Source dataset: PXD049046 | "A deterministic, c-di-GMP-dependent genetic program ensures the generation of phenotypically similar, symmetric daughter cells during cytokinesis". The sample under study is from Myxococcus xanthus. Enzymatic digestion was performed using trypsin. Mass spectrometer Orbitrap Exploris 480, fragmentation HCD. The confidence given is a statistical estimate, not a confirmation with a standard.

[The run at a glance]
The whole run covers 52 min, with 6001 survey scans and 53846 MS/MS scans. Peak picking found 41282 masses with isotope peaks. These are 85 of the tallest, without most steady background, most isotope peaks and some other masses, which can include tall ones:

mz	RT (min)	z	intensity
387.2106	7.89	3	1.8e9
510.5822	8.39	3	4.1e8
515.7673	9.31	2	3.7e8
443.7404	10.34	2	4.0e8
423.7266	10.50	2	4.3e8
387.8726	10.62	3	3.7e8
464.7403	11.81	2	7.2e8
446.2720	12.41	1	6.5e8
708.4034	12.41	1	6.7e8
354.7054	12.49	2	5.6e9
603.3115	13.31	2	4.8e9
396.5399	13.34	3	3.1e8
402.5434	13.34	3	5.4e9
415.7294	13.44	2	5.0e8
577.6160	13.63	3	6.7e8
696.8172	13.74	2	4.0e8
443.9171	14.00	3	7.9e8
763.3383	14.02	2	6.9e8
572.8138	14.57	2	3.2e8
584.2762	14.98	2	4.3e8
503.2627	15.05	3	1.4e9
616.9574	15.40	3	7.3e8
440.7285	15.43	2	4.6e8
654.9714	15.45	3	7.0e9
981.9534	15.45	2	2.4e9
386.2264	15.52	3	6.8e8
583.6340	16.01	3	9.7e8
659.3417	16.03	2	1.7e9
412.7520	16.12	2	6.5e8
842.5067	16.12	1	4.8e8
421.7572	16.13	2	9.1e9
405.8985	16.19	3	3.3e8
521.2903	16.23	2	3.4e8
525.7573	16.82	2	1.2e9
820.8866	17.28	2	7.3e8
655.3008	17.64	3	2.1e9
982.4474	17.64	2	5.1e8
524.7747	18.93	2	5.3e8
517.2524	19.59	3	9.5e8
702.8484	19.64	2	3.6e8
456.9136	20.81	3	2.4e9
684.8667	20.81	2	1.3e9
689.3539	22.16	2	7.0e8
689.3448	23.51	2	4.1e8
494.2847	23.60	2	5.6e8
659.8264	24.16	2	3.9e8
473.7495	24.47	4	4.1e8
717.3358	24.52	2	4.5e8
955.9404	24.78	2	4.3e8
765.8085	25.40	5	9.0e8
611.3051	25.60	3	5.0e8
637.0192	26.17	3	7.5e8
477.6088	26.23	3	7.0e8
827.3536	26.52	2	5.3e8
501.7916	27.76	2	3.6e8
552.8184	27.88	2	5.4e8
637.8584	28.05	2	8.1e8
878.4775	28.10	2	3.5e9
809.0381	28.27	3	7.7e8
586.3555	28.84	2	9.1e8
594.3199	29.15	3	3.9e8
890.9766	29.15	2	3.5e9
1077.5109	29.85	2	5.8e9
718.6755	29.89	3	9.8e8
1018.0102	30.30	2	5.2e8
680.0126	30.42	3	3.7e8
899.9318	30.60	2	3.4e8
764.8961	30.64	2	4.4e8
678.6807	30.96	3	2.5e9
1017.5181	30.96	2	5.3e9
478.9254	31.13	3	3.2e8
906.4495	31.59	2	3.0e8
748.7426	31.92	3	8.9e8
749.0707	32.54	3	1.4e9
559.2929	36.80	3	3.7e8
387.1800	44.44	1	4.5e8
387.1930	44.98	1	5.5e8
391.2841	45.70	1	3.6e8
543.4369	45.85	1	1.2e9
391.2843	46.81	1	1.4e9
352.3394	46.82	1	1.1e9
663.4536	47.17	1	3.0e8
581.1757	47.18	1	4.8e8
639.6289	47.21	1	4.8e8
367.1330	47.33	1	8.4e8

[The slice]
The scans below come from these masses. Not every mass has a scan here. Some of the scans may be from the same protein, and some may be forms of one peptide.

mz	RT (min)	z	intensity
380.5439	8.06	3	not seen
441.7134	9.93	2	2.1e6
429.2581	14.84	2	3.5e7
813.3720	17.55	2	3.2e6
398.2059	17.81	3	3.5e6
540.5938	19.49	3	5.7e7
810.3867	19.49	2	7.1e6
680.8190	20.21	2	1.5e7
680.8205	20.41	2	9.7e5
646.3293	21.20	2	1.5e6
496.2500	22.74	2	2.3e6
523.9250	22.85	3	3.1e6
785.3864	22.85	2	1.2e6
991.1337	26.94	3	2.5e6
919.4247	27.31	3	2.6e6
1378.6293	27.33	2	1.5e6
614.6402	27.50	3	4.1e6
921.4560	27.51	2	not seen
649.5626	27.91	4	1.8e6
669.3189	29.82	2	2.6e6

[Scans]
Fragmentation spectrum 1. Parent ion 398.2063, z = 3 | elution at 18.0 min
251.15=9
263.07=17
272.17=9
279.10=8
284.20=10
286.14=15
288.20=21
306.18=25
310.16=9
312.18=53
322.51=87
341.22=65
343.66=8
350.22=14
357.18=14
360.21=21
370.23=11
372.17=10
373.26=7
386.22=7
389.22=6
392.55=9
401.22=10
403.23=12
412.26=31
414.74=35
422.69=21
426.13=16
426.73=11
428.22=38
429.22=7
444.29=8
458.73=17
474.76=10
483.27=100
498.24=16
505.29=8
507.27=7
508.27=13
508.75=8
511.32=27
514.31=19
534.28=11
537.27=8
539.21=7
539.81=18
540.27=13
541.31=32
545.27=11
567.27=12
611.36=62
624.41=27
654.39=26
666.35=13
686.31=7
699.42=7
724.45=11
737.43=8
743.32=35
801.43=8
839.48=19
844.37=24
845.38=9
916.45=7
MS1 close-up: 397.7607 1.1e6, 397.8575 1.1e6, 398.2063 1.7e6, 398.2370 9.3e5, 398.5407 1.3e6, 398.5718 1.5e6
Annotated peaks: 428.22 = y4; 541.31 = y5; 654.39 = y6; 801.43 = y7; 401.22 = y7^2+; 916.45 = y8; 458.73 = y8^2+; 540.27 = y9^2+; 539.21 = b4; 737.43 = y7-CH4SO; 426.73 = y8-CH4SO^2+
Best hit: IYDM(ox)ILSHGK (confidence 0.90)
From: PrkA protein (prkA, Q1D060)
Probable second peptide in the scan: IAGIDLPPNKR/3 at m/z 398.57, with 514.31 = y4; 611.36 = y5; 724.45 = y6; 839.48 = y7

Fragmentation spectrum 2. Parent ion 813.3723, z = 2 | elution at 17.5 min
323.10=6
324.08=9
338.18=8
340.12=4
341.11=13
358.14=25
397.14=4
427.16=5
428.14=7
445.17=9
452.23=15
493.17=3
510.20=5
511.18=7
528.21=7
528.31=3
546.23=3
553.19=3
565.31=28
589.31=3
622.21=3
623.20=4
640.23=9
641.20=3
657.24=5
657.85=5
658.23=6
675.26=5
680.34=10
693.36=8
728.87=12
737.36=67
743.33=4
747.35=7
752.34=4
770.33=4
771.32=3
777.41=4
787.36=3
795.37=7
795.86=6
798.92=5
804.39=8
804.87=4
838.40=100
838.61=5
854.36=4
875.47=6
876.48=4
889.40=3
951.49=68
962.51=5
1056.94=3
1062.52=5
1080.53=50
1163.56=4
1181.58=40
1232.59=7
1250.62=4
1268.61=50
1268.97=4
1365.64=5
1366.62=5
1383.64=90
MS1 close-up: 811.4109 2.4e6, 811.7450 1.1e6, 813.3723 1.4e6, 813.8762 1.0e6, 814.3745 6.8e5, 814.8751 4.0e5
Annotated peaks: 338.18 = y2; 452.23 = y3; 565.31 = y4; 680.34 = y5; 737.36 = y6; 838.40 = y7; 951.49 = y8; 1080.53 = y9; 1181.58 = y10; 1268.61 = y11; 1383.64 = y12; 358.14 = b3; 445.17 = b4; 675.26 = b6; 889.40 = b8; 1062.52 = y9-H2O; 1163.56 = y10-H2O; 1366.62 = y12-NH3; 747.35 = y13-H2O^2+; 340.12 = b3-H2O; 341.11 = b3-NH3; 427.16 = b4-H2O; 428.14 = b4-NH3; 528.21 = b5-H2O; 658.23 = b6-NH3; 770.33 = b7-H2O
Best hit: NQDSTELTGDINYR (confidence 0.99)
From: PrkA protein (prkA, Q1D060)

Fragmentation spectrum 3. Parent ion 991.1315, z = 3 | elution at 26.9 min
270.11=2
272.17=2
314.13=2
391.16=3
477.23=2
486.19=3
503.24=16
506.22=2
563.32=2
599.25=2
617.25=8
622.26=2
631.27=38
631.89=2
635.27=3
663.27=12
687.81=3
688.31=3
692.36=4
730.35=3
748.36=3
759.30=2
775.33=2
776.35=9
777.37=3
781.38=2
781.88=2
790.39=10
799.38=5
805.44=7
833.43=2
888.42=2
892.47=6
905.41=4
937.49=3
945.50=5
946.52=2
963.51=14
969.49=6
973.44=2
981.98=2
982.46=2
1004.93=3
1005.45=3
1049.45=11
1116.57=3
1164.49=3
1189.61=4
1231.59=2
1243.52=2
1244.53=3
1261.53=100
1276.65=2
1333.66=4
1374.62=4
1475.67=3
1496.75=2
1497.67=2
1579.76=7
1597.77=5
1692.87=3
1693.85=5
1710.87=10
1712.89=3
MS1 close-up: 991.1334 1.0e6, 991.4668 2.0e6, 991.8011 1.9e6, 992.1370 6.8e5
Annotated peaks: 503.24 = y4; 663.27 = y5; 776.35 = y6; 905.41 = y7; 1049.45 = y9; 1164.49 = y10; 1261.53 = y11; 631.27 = y11^2+; 1374.62 = y12; 687.81 = y12^2+; 1475.67 = y13; 1004.93 = y18^2+; 563.32 = b5; 692.36 = b6; 805.44 = b7; 892.47 = b8; 963.51 = b9; 1189.61 = b11; 1276.65 = b12; 1333.66 = b13; 1496.75 = b14; 1597.77 = b15; 799.38 = b15^2+; 1710.87 = b16; 1243.52 = y11-H2O; 622.26 = y11-H2O^2+; 945.50 = b9-H2O; 1579.76 = b15-H2O; 790.39 = b15-H2O^2+; 1692.87 = b16-H2O; 1693.85 = b16-NH3; 981.98 = b19-NH3^2+; 270.11 = int. PDG; 314.13 = int. PES; 477.23 = int. IYAE; 486.19 = int. PDGSE; 635.27 = int. PESGYT
Best hit: SKIYAELSAPESGYTIPDGSELC(cam)PAC(cam)R (confidence 0.99)
From: PrkA protein (prkA, Q1D060)

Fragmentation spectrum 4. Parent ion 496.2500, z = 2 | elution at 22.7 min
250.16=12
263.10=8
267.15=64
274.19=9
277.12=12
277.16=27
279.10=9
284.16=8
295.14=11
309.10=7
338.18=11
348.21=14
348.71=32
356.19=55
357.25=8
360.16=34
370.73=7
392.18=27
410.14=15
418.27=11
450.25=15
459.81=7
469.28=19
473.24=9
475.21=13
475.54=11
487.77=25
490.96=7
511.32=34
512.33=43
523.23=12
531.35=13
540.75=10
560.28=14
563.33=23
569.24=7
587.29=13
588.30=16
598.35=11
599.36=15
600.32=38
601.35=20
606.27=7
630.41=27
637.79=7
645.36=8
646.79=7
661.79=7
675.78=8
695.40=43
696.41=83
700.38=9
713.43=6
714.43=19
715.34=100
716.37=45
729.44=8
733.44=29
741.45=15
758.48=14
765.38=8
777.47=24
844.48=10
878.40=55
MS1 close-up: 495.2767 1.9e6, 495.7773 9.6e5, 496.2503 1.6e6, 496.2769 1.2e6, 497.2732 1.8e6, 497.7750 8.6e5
Annotated peaks: 356.19 = y3; 469.28 = y4; 600.32 = y5; 715.34 = y6; 878.40 = y7; 277.16 = b2; 392.18 = b3; 523.23 = b4; 338.18 = y3-H2O; 360.16 = int. DMI; 410.14 = int. YDM
Best hit: IYDMILSH (confidence 0.98)
From: PrkA protein (prkA, Q1D060)

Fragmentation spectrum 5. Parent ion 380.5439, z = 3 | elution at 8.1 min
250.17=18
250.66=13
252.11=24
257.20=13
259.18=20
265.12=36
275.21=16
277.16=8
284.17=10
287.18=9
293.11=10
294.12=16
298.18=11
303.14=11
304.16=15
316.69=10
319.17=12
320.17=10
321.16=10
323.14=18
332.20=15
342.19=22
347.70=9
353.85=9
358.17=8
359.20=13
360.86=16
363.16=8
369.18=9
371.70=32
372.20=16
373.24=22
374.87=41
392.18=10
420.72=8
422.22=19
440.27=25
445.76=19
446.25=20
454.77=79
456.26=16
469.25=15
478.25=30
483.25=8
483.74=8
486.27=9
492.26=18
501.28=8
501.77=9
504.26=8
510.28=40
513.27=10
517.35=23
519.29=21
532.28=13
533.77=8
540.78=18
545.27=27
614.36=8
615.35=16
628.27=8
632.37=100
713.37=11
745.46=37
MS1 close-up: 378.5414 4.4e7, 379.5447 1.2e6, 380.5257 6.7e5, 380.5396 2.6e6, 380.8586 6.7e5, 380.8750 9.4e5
Annotated peaks: 275.21 = y2; 517.35 = y4; 259.18 = y4^2+; 632.37 = y5; 316.69 = y5^2+; 745.46 = y6; 373.24 = y6^2+; 454.77 = y7^2+; 519.29 = y8^2+; 257.20 = y2-H2O; 250.66 = y4-NH3^2+; 614.36 = y5-H2O; 615.35 = y5-NH3; 445.76 = y7-H2O^2+; 446.25 = y7-NH3^2+; 510.28 = y8-H2O^2+; 358.17 = int. DNK; 392.18 = int. YID; 486.27 = int. DNKK
Best hit: TEYIDNKKK at M+1 (confidence 0.99)
From: PrkA protein (prkA, Q1D060)

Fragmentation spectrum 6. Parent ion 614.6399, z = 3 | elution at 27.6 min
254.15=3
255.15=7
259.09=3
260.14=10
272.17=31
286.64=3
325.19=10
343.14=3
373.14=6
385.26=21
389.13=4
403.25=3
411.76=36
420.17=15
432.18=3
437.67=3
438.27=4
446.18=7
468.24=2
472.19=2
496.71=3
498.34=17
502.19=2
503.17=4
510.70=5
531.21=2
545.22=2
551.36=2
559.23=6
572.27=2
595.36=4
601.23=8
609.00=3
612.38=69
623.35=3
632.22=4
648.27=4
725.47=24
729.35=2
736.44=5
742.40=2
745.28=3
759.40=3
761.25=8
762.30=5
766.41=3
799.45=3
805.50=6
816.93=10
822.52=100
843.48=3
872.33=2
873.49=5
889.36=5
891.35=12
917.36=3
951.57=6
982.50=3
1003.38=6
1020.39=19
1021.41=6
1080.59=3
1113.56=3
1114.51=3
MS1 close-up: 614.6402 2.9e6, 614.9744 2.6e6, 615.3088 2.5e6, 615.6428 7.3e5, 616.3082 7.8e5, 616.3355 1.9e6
Annotated peaks: 272.17 = y2; 385.26 = y3; 498.34 = y4; 612.38 = y5; 725.47 = y6; 822.52 = y7; 411.76 = y7^2+; 951.57 = y8; 260.14 = b2; 420.17 = b3; 648.27 = b5; 891.35 = b7; 446.18 = b7^2+; 1020.39 = b8; 510.70 = b8^2+; 559.23 = b9^2+; 255.15 = y2-NH3; 595.36 = y5-NH3; 805.50 = y7-NH3; 403.25 = y7-NH3^2+; 745.28 = b6-NH3; 373.14 = b6-NH3^2+; 437.67 = b7-NH3^2+; 502.19 = b8-NH3^2+; 259.09 = int. EE; 325.19 = int. PLN; 343.14 = int. PMN; 389.13 = int. C(cam)PM; 438.27 = int. PLNL; 472.19 = int. PMNE; 503.17 = int. C(cam)PMN; 601.23 = int. PMNEE
Best hit: MKC(cam)PMNEEPLNLIPR (confidence 0.99)
From: PrkA protein (prkA, Q1D060)

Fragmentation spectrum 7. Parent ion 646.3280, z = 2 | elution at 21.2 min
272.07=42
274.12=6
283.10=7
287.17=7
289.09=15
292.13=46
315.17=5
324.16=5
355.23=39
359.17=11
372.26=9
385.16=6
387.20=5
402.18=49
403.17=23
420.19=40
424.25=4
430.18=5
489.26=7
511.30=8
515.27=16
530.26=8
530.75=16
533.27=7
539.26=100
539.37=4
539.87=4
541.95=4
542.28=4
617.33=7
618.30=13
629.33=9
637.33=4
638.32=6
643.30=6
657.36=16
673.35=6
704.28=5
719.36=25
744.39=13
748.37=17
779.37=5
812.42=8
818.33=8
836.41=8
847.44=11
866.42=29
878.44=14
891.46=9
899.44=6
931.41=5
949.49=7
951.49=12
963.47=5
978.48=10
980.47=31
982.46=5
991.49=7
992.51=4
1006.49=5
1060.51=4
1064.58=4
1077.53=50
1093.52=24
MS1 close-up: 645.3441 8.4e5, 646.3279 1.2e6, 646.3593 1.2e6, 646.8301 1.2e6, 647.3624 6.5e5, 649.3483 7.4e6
Annotated peaks: 489.26 = y4; 618.30 = y5; 719.36 = y6; 866.42 = y7; 980.47 = y8; 1077.53 = y9; 539.26 = y9^2+; 530.26 = y9-H2O^2+; 530.75 = y9-NH3^2+; 637.33 = precursor-H2O^2+; 359.17 = int. PNF
Best hit: TLPNFTEDNIK (confidence 0.99)
From: PrkA protein (prkA, Q1D060)

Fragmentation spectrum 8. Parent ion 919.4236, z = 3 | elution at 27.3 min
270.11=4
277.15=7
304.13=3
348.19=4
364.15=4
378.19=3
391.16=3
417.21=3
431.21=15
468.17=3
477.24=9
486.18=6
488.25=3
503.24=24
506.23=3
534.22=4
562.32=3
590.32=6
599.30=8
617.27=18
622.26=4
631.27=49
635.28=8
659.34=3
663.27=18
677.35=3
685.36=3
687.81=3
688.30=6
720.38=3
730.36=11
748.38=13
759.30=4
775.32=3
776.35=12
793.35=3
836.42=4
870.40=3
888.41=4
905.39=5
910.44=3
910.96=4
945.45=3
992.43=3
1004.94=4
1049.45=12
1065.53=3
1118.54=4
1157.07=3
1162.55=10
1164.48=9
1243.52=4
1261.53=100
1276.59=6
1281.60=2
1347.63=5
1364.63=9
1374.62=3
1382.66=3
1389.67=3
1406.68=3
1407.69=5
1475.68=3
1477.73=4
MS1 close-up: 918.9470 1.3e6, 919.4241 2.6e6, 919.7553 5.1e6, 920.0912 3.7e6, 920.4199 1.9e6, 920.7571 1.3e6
Relative to scan 3, the neutral mass is about 215.12 Da lighter. Shared peaks include scan 3's y9, y10, y11, y11^2+, y12, y12^2+, y13 and y18^2+. Shifted by that mass: scan 3's b5 to 348.19 (b3 here), b6 to 477.24 (b4 here), b7 to 590.32 (b5 here), b8 to 677.35 (b6 here), b13 to 1118.54 (b11 here).
Annotated peaks: 503.24 = y4; 663.27 = y5; 776.35 = y6; 905.39 = y7; 992.43 = y8; 1049.45 = y9; 1164.48 = y10; 1261.53 = y11; 631.27 = y11^2+; 1374.62 = y12; 687.81 = y12^2+; 1475.68 = y13; 1004.94 = y18^2+; 277.15 = b2; 348.19 = b3; 477.24 = b4; 590.32 = b5; 677.35 = b6; 1118.54 = b11; 1281.60 = b12; 1382.66 = b13; 1243.52 = y11-H2O; 622.26 = y11-H2O^2+; 659.34 = b6-H2O; 1364.63 = b13-H2O; 1477.73 = b14-H2O; 270.11 = int. PDG; 364.15 = int. YAE; 486.18 = int. PDGSE; 534.22 = int. PESGY
Best hit: IYAELSAPESGYTIPDGSELC(cam)PAC(cam)R (confidence 0.99)
From: PrkA protein (prkA, Q1D060)
Probable second peptide in the scan: MVFLANPDNPTGTAFSR/2 at m/z 919.45, with 378.19 = b3; 1162.55 = y11; 1276.59 = y12; 1347.63 = y13

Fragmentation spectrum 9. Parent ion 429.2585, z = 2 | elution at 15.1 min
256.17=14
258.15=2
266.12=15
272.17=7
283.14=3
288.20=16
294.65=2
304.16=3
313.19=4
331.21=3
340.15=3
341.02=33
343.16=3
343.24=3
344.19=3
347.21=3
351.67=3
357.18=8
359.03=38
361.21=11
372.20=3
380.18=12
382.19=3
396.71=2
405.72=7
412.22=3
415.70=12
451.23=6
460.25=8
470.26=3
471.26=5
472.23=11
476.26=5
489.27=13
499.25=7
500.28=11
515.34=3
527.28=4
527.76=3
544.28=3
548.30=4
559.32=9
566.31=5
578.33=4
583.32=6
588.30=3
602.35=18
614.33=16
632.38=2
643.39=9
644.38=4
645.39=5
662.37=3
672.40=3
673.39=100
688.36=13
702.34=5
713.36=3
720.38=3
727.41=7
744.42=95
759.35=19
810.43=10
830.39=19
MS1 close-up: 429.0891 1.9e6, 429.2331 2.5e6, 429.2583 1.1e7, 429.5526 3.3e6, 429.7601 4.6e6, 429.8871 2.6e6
Annotated peaks: 361.21 = y3; 489.27 = y4; 602.35 = y5; 673.39 = y6; 744.42 = y7; 256.17 = b3; 344.19 = y3-NH3; 471.26 = y4-H2O; 313.19 = int. ALQ; 343.16 = int. QDV; 357.18 = int. LQD
Best hit: IAALQDVK (confidence 0.99)
From: PrkA protein (prkA, Q1D060)

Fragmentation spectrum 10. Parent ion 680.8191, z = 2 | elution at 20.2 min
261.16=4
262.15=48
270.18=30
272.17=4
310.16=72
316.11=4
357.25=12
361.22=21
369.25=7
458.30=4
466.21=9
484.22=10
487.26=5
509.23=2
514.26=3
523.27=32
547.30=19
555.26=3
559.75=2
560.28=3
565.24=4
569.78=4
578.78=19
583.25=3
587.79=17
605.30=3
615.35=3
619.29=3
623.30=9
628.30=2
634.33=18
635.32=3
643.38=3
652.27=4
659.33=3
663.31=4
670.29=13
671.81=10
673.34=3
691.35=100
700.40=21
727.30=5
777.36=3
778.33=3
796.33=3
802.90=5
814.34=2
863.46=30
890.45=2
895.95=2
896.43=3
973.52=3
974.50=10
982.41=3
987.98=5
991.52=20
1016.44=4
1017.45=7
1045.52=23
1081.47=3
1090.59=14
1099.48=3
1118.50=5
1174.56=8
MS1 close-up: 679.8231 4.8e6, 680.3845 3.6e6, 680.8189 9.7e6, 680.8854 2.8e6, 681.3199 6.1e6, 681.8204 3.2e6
Annotated peaks: 262.15 = y2; 361.22 = y3; 547.30 = y4; 634.33 = y5; 691.35 = y6; 1045.52 = y7; 523.27 = y7^2+; 1174.56 = y8; 587.79 = y8^2+; 623.30 = y9^2+; 316.11 = b3; 670.29 = b4; 727.30 = b5; 814.34 = b6; 1099.48 = b8; 673.34 = y6-H2O; 514.26 = y7-H2O^2+; 578.78 = y8-H2O^2+; 652.27 = b4-H2O; 796.33 = b6-H2O; 982.41 = b7-H2O; 1081.47 = b8-H2O; 671.81 = precursor-H2O^2+; 466.21 = int. EK(bio)-H2O; 484.22 = int. EK(bio); 555.26 = int. AEK(bio)
Best hit: DAEK(bio)GSWVSR (confidence 0.90)
From: PrkA protein (prkA, Q1D060)

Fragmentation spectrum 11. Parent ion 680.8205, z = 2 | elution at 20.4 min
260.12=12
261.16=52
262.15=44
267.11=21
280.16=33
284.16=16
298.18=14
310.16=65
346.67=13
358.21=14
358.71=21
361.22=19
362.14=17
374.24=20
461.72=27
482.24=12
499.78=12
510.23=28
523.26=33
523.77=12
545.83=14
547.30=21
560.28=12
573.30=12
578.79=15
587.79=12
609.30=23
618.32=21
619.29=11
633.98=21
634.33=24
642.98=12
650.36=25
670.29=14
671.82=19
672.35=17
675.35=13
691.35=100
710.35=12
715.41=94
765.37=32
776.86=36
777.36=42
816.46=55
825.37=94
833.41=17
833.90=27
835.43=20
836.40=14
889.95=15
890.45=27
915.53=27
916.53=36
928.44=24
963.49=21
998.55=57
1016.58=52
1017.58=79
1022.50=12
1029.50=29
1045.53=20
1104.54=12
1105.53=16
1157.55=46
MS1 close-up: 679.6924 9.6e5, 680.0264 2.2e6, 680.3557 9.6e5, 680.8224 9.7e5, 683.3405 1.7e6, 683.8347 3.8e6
The same precursor as scan 10 and at about the same time. Shared peaks include scan 10's y2, y3, y4, y5, y6, y7, y7^2+ and y8^2+.
Annotated peaks: 262.15 = y2; 361.22 = y3; 547.30 = y4; 634.33 = y5; 691.35 = y6; 1045.53 = y7; 523.26 = y7^2+; 587.79 = y8^2+; 670.29 = b4; 1157.55 = y8-NH3; 578.79 = y8-H2O^2+; 671.82 = precursor-H2O^2+
Best hit: DAEK(bio)GSWVSR (confidence 0.90)
From: PrkA protein (prkA, Q1D060)

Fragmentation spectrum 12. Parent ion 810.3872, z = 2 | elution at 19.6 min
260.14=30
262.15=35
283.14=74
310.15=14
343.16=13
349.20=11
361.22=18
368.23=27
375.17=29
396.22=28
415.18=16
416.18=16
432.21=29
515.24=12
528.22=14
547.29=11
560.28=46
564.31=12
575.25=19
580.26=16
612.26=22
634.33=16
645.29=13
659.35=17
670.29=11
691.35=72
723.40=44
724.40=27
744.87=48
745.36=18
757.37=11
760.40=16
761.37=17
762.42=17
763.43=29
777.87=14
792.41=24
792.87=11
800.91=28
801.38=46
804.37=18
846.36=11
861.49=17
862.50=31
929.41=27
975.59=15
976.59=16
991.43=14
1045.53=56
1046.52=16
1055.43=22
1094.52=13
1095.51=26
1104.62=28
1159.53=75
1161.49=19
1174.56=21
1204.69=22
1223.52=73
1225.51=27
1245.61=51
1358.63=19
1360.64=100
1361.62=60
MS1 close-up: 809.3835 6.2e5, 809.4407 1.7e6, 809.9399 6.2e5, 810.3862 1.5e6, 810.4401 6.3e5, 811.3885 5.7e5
Compared with scan 11, this peptide measures about 259.13 Da heavier. Shared peaks include scan 11's y2, y3, y4, y5, y6 and y7. Moved by the same mass: that scan's b4 to 929.41 (b6 here).
Annotated peaks: 262.15 = y2; 361.22 = y3; 547.29 = y4; 634.33 = y5; 691.35 = y6; 1045.53 = y7; 1174.56 = y8; 1245.61 = y9; 1360.64 = y10; 744.87 = y11^2+; 260.14 = b2; 375.17 = b3; 575.25 = b5; 929.41 = b6; 1358.63 = b10; 801.38 = precursor-H2O^2+; 670.29 = int. DAEK(bio)
Best hit: MKDAEK(bio)GSWVSR (confidence 0.90)
From: PrkA protein (prkA, Q1D060)

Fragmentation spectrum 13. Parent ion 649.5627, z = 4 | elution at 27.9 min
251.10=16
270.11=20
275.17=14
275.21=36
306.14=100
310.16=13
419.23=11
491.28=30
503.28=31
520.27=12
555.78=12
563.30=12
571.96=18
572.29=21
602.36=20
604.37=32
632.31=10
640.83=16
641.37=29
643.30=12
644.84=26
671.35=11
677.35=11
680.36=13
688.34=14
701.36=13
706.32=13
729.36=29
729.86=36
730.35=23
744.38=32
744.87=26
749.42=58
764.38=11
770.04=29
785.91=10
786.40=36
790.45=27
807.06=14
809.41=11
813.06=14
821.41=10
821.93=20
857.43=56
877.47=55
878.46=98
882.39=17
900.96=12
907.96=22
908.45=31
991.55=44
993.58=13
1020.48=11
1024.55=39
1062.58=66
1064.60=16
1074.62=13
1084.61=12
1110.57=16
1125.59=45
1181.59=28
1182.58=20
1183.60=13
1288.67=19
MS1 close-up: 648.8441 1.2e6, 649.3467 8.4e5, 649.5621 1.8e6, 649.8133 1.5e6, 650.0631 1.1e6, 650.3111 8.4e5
Annotated peaks: 275.21 = y2; 491.28 = y4; 604.37 = y5; 790.45 = y6; 877.47 = y7; 1024.55 = y8; 1125.59 = y9; 563.30 = y9^2+; 1288.67 = y10; 644.84 = y10^2+; 680.36 = y11^2+; 744.38 = y13^2+; 857.43 = y15^2+; 571.96 = y15^3+; 907.96 = y16^2+; 677.35 = y18^3+; 770.04 = y20^3+; 813.06 = y21^3+; 882.39 = b8; 671.35 = y11-H2O^2+; 270.11 = b3-H2O; 306.14 = int. AAY; 572.29 = y15^3+ isotope; 908.45 = y16^2+ isotope
Best hit: GTEDYSKTPEGAAYTFSWLTDKK (confidence 0.99)
From: PrkA protein (prkA, Q1D060)

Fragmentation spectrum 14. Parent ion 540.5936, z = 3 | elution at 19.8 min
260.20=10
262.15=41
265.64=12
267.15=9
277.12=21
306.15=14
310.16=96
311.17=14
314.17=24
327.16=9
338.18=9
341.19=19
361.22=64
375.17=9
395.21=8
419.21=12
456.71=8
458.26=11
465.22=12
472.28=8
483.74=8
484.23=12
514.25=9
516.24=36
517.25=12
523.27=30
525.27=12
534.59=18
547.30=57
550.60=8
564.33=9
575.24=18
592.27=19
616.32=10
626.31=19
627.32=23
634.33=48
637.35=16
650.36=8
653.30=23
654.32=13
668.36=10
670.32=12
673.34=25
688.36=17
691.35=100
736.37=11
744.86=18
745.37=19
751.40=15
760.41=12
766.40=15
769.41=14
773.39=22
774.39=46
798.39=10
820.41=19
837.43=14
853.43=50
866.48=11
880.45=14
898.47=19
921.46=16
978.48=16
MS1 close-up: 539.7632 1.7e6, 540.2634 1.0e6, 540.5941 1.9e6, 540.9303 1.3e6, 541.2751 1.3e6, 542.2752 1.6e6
The same neutral mass as scan 12, in a different charge state and at about the same time. Recurring here: that scan's b3, y2, y3, y4, y5, y6 and y11^2+.
Annotated peaks: 262.15 = y2; 361.22 = y3; 547.30 = y4; 634.33 = y5; 691.35 = y6; 523.27 = y7^2+; 744.86 = y11^2+; 375.17 = b3; 465.22 = b6^2+; 265.64 = y4-NH3^2+; 616.32 = y5-H2O; 673.34 = y6-H2O; 514.25 = y7-H2O^2+; 534.59 = precursor-H2O^3+; 745.37 = y11^2+ isotope
Best hit: MKDAEK(bio)GSWVSR (confidence 0.90)
From: PrkA protein (prkA, Q1D060)

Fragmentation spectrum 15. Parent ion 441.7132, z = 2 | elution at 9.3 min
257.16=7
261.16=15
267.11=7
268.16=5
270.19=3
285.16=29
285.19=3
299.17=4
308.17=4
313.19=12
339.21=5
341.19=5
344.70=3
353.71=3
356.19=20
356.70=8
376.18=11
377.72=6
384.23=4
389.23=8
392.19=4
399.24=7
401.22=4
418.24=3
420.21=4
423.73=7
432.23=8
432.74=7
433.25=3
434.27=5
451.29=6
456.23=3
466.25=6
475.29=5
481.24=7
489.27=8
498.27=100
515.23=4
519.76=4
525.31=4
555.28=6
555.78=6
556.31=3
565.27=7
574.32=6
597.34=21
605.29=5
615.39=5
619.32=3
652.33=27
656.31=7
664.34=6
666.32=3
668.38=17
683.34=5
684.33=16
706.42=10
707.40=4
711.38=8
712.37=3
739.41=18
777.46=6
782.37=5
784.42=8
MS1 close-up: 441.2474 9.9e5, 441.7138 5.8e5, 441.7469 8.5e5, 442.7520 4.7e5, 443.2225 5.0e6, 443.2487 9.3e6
Annotated peaks: 261.16 = y2; 376.18 = y3; 489.27 = y4; 652.33 = y5
Best hit: TEYIDNK (confidence 0.90)
From: PrkA protein (prkA, Q1D060)

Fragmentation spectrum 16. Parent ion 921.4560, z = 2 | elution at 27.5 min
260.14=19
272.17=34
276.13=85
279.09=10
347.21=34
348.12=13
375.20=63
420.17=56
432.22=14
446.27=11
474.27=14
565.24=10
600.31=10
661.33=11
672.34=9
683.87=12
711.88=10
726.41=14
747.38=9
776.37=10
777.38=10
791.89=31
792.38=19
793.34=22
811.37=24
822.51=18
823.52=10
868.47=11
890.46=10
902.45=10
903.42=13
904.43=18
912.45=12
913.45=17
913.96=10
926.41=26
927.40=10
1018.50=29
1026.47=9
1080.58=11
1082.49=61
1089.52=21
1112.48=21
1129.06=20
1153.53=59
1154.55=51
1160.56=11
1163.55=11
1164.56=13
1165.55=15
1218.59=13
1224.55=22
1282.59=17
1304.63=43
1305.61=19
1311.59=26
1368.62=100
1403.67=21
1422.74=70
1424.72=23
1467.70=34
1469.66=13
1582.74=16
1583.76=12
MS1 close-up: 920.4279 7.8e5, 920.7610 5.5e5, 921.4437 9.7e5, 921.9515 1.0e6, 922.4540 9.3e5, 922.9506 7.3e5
The same neutral mass as scan 6, in a different charge state and at about the same time. Shared peaks include scan 6's b2, b3, y2 and y7.
Annotated peaks: 272.17 = y2; 822.51 = y7; 1422.74 = y12; 711.88 = y12^2+; 791.89 = y13^2+; 260.14 = b2; 420.17 = b3; 912.45 = precursor-H2O^2+
Best hit: MKC(cam)PMNEEPLNLIPR (confidence 0.90)
From: PrkA protein (prkA, Q1D060)

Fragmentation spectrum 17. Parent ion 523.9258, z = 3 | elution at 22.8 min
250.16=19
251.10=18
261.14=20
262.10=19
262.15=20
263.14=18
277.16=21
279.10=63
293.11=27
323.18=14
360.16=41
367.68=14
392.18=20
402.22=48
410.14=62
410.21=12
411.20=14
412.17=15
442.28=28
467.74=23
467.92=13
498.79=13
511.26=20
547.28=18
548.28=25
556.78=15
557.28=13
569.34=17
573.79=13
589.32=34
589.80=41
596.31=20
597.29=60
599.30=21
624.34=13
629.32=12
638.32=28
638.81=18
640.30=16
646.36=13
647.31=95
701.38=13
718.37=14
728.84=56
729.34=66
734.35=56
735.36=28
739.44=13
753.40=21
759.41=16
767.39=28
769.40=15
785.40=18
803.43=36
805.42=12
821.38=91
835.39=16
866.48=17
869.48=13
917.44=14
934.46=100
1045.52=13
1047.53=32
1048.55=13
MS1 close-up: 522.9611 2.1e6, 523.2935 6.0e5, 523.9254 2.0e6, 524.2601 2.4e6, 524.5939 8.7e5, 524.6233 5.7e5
Relative to scan 4, the neutral mass is about 578.27 Da heavier. Recurring here: that scan's b2 and b3. Shifted by that mass: that scan's y3 to 934.46 (y8 here).
Annotated peaks: 412.17 = y3; 597.29 = y5; 734.35 = y6; 367.68 = y6^2+; 821.38 = y7; 411.20 = y7^2+; 934.46 = y8; 467.74 = y8^2+; 589.80 = y10^2+; 647.31 = y11^2+; 728.84 = y12^2+; 277.16 = b2; 392.18 = b3; 293.11 = y2-H2O; 917.44 = y8-NH3; 251.10 = int. YD-CO; 279.10 = int. YD; 323.18 = int. HGK; 360.16 = int. DMI; 410.14 = int. YDM; 410.21 = int. SHGK; 729.34 = y12^2+ isotope
Best hit: IYDMILSHGKTEY (confidence 0.99)
From: PrkA protein (prkA, Q1D060)

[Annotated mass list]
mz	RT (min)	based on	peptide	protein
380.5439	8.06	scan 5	TEYIDNKKK at M+1	prkA
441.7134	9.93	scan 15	TEYIDNK	prkA
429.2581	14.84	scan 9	IAALQDVK	prkA
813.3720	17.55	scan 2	NQDSTELTGDINYR	prkA
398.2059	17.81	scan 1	IYDM(ox)ILSHGK	prkA
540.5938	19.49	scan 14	MKDAEK(bio)GSWVSR	prkA
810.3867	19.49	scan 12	MKDAEK(bio)GSWVSR	prkA
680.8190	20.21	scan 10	DAEK(bio)GSWVSR	prkA
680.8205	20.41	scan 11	DAEK(bio)GSWVSR	prkA
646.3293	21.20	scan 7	TLPNFTEDNIK	prkA
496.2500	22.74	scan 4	IYDMILSH	prkA
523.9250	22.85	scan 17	IYDMILSHGKTEY	prkA
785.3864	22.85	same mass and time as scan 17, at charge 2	IYDMILSHGKTEY	prkA
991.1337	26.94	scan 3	SKIYAELSAPESGYTIPDGSELC(cam)PAC(cam)R	prkA
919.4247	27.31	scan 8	IYAELSAPESGYTIPDGSELC(cam)PAC(cam)R	prkA
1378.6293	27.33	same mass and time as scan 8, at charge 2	IYAELSAPESGYTIPDGSELC(cam)PAC(cam)R	prkA
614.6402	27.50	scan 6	MKC(cam)PMNEEPLNLIPR	prkA
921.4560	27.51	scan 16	MKC(cam)PMNEEPLNLIPR	prkA
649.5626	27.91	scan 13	GTEDYSKTPEGAAYTFSWLTDKK	prkA
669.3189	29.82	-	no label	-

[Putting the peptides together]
- Scans 1, 2, 3, 4, 5, 6, 7, 8, 9, 10, 11, 12, 13, 14, 15, 16 and 17: 14 peptides of PrkA protein (prkA, Q1D060). These scans cover residues 1-20, 52-70, 136-158, 169-183, 187-213, 259-272 and 434-444 of its 687 residues.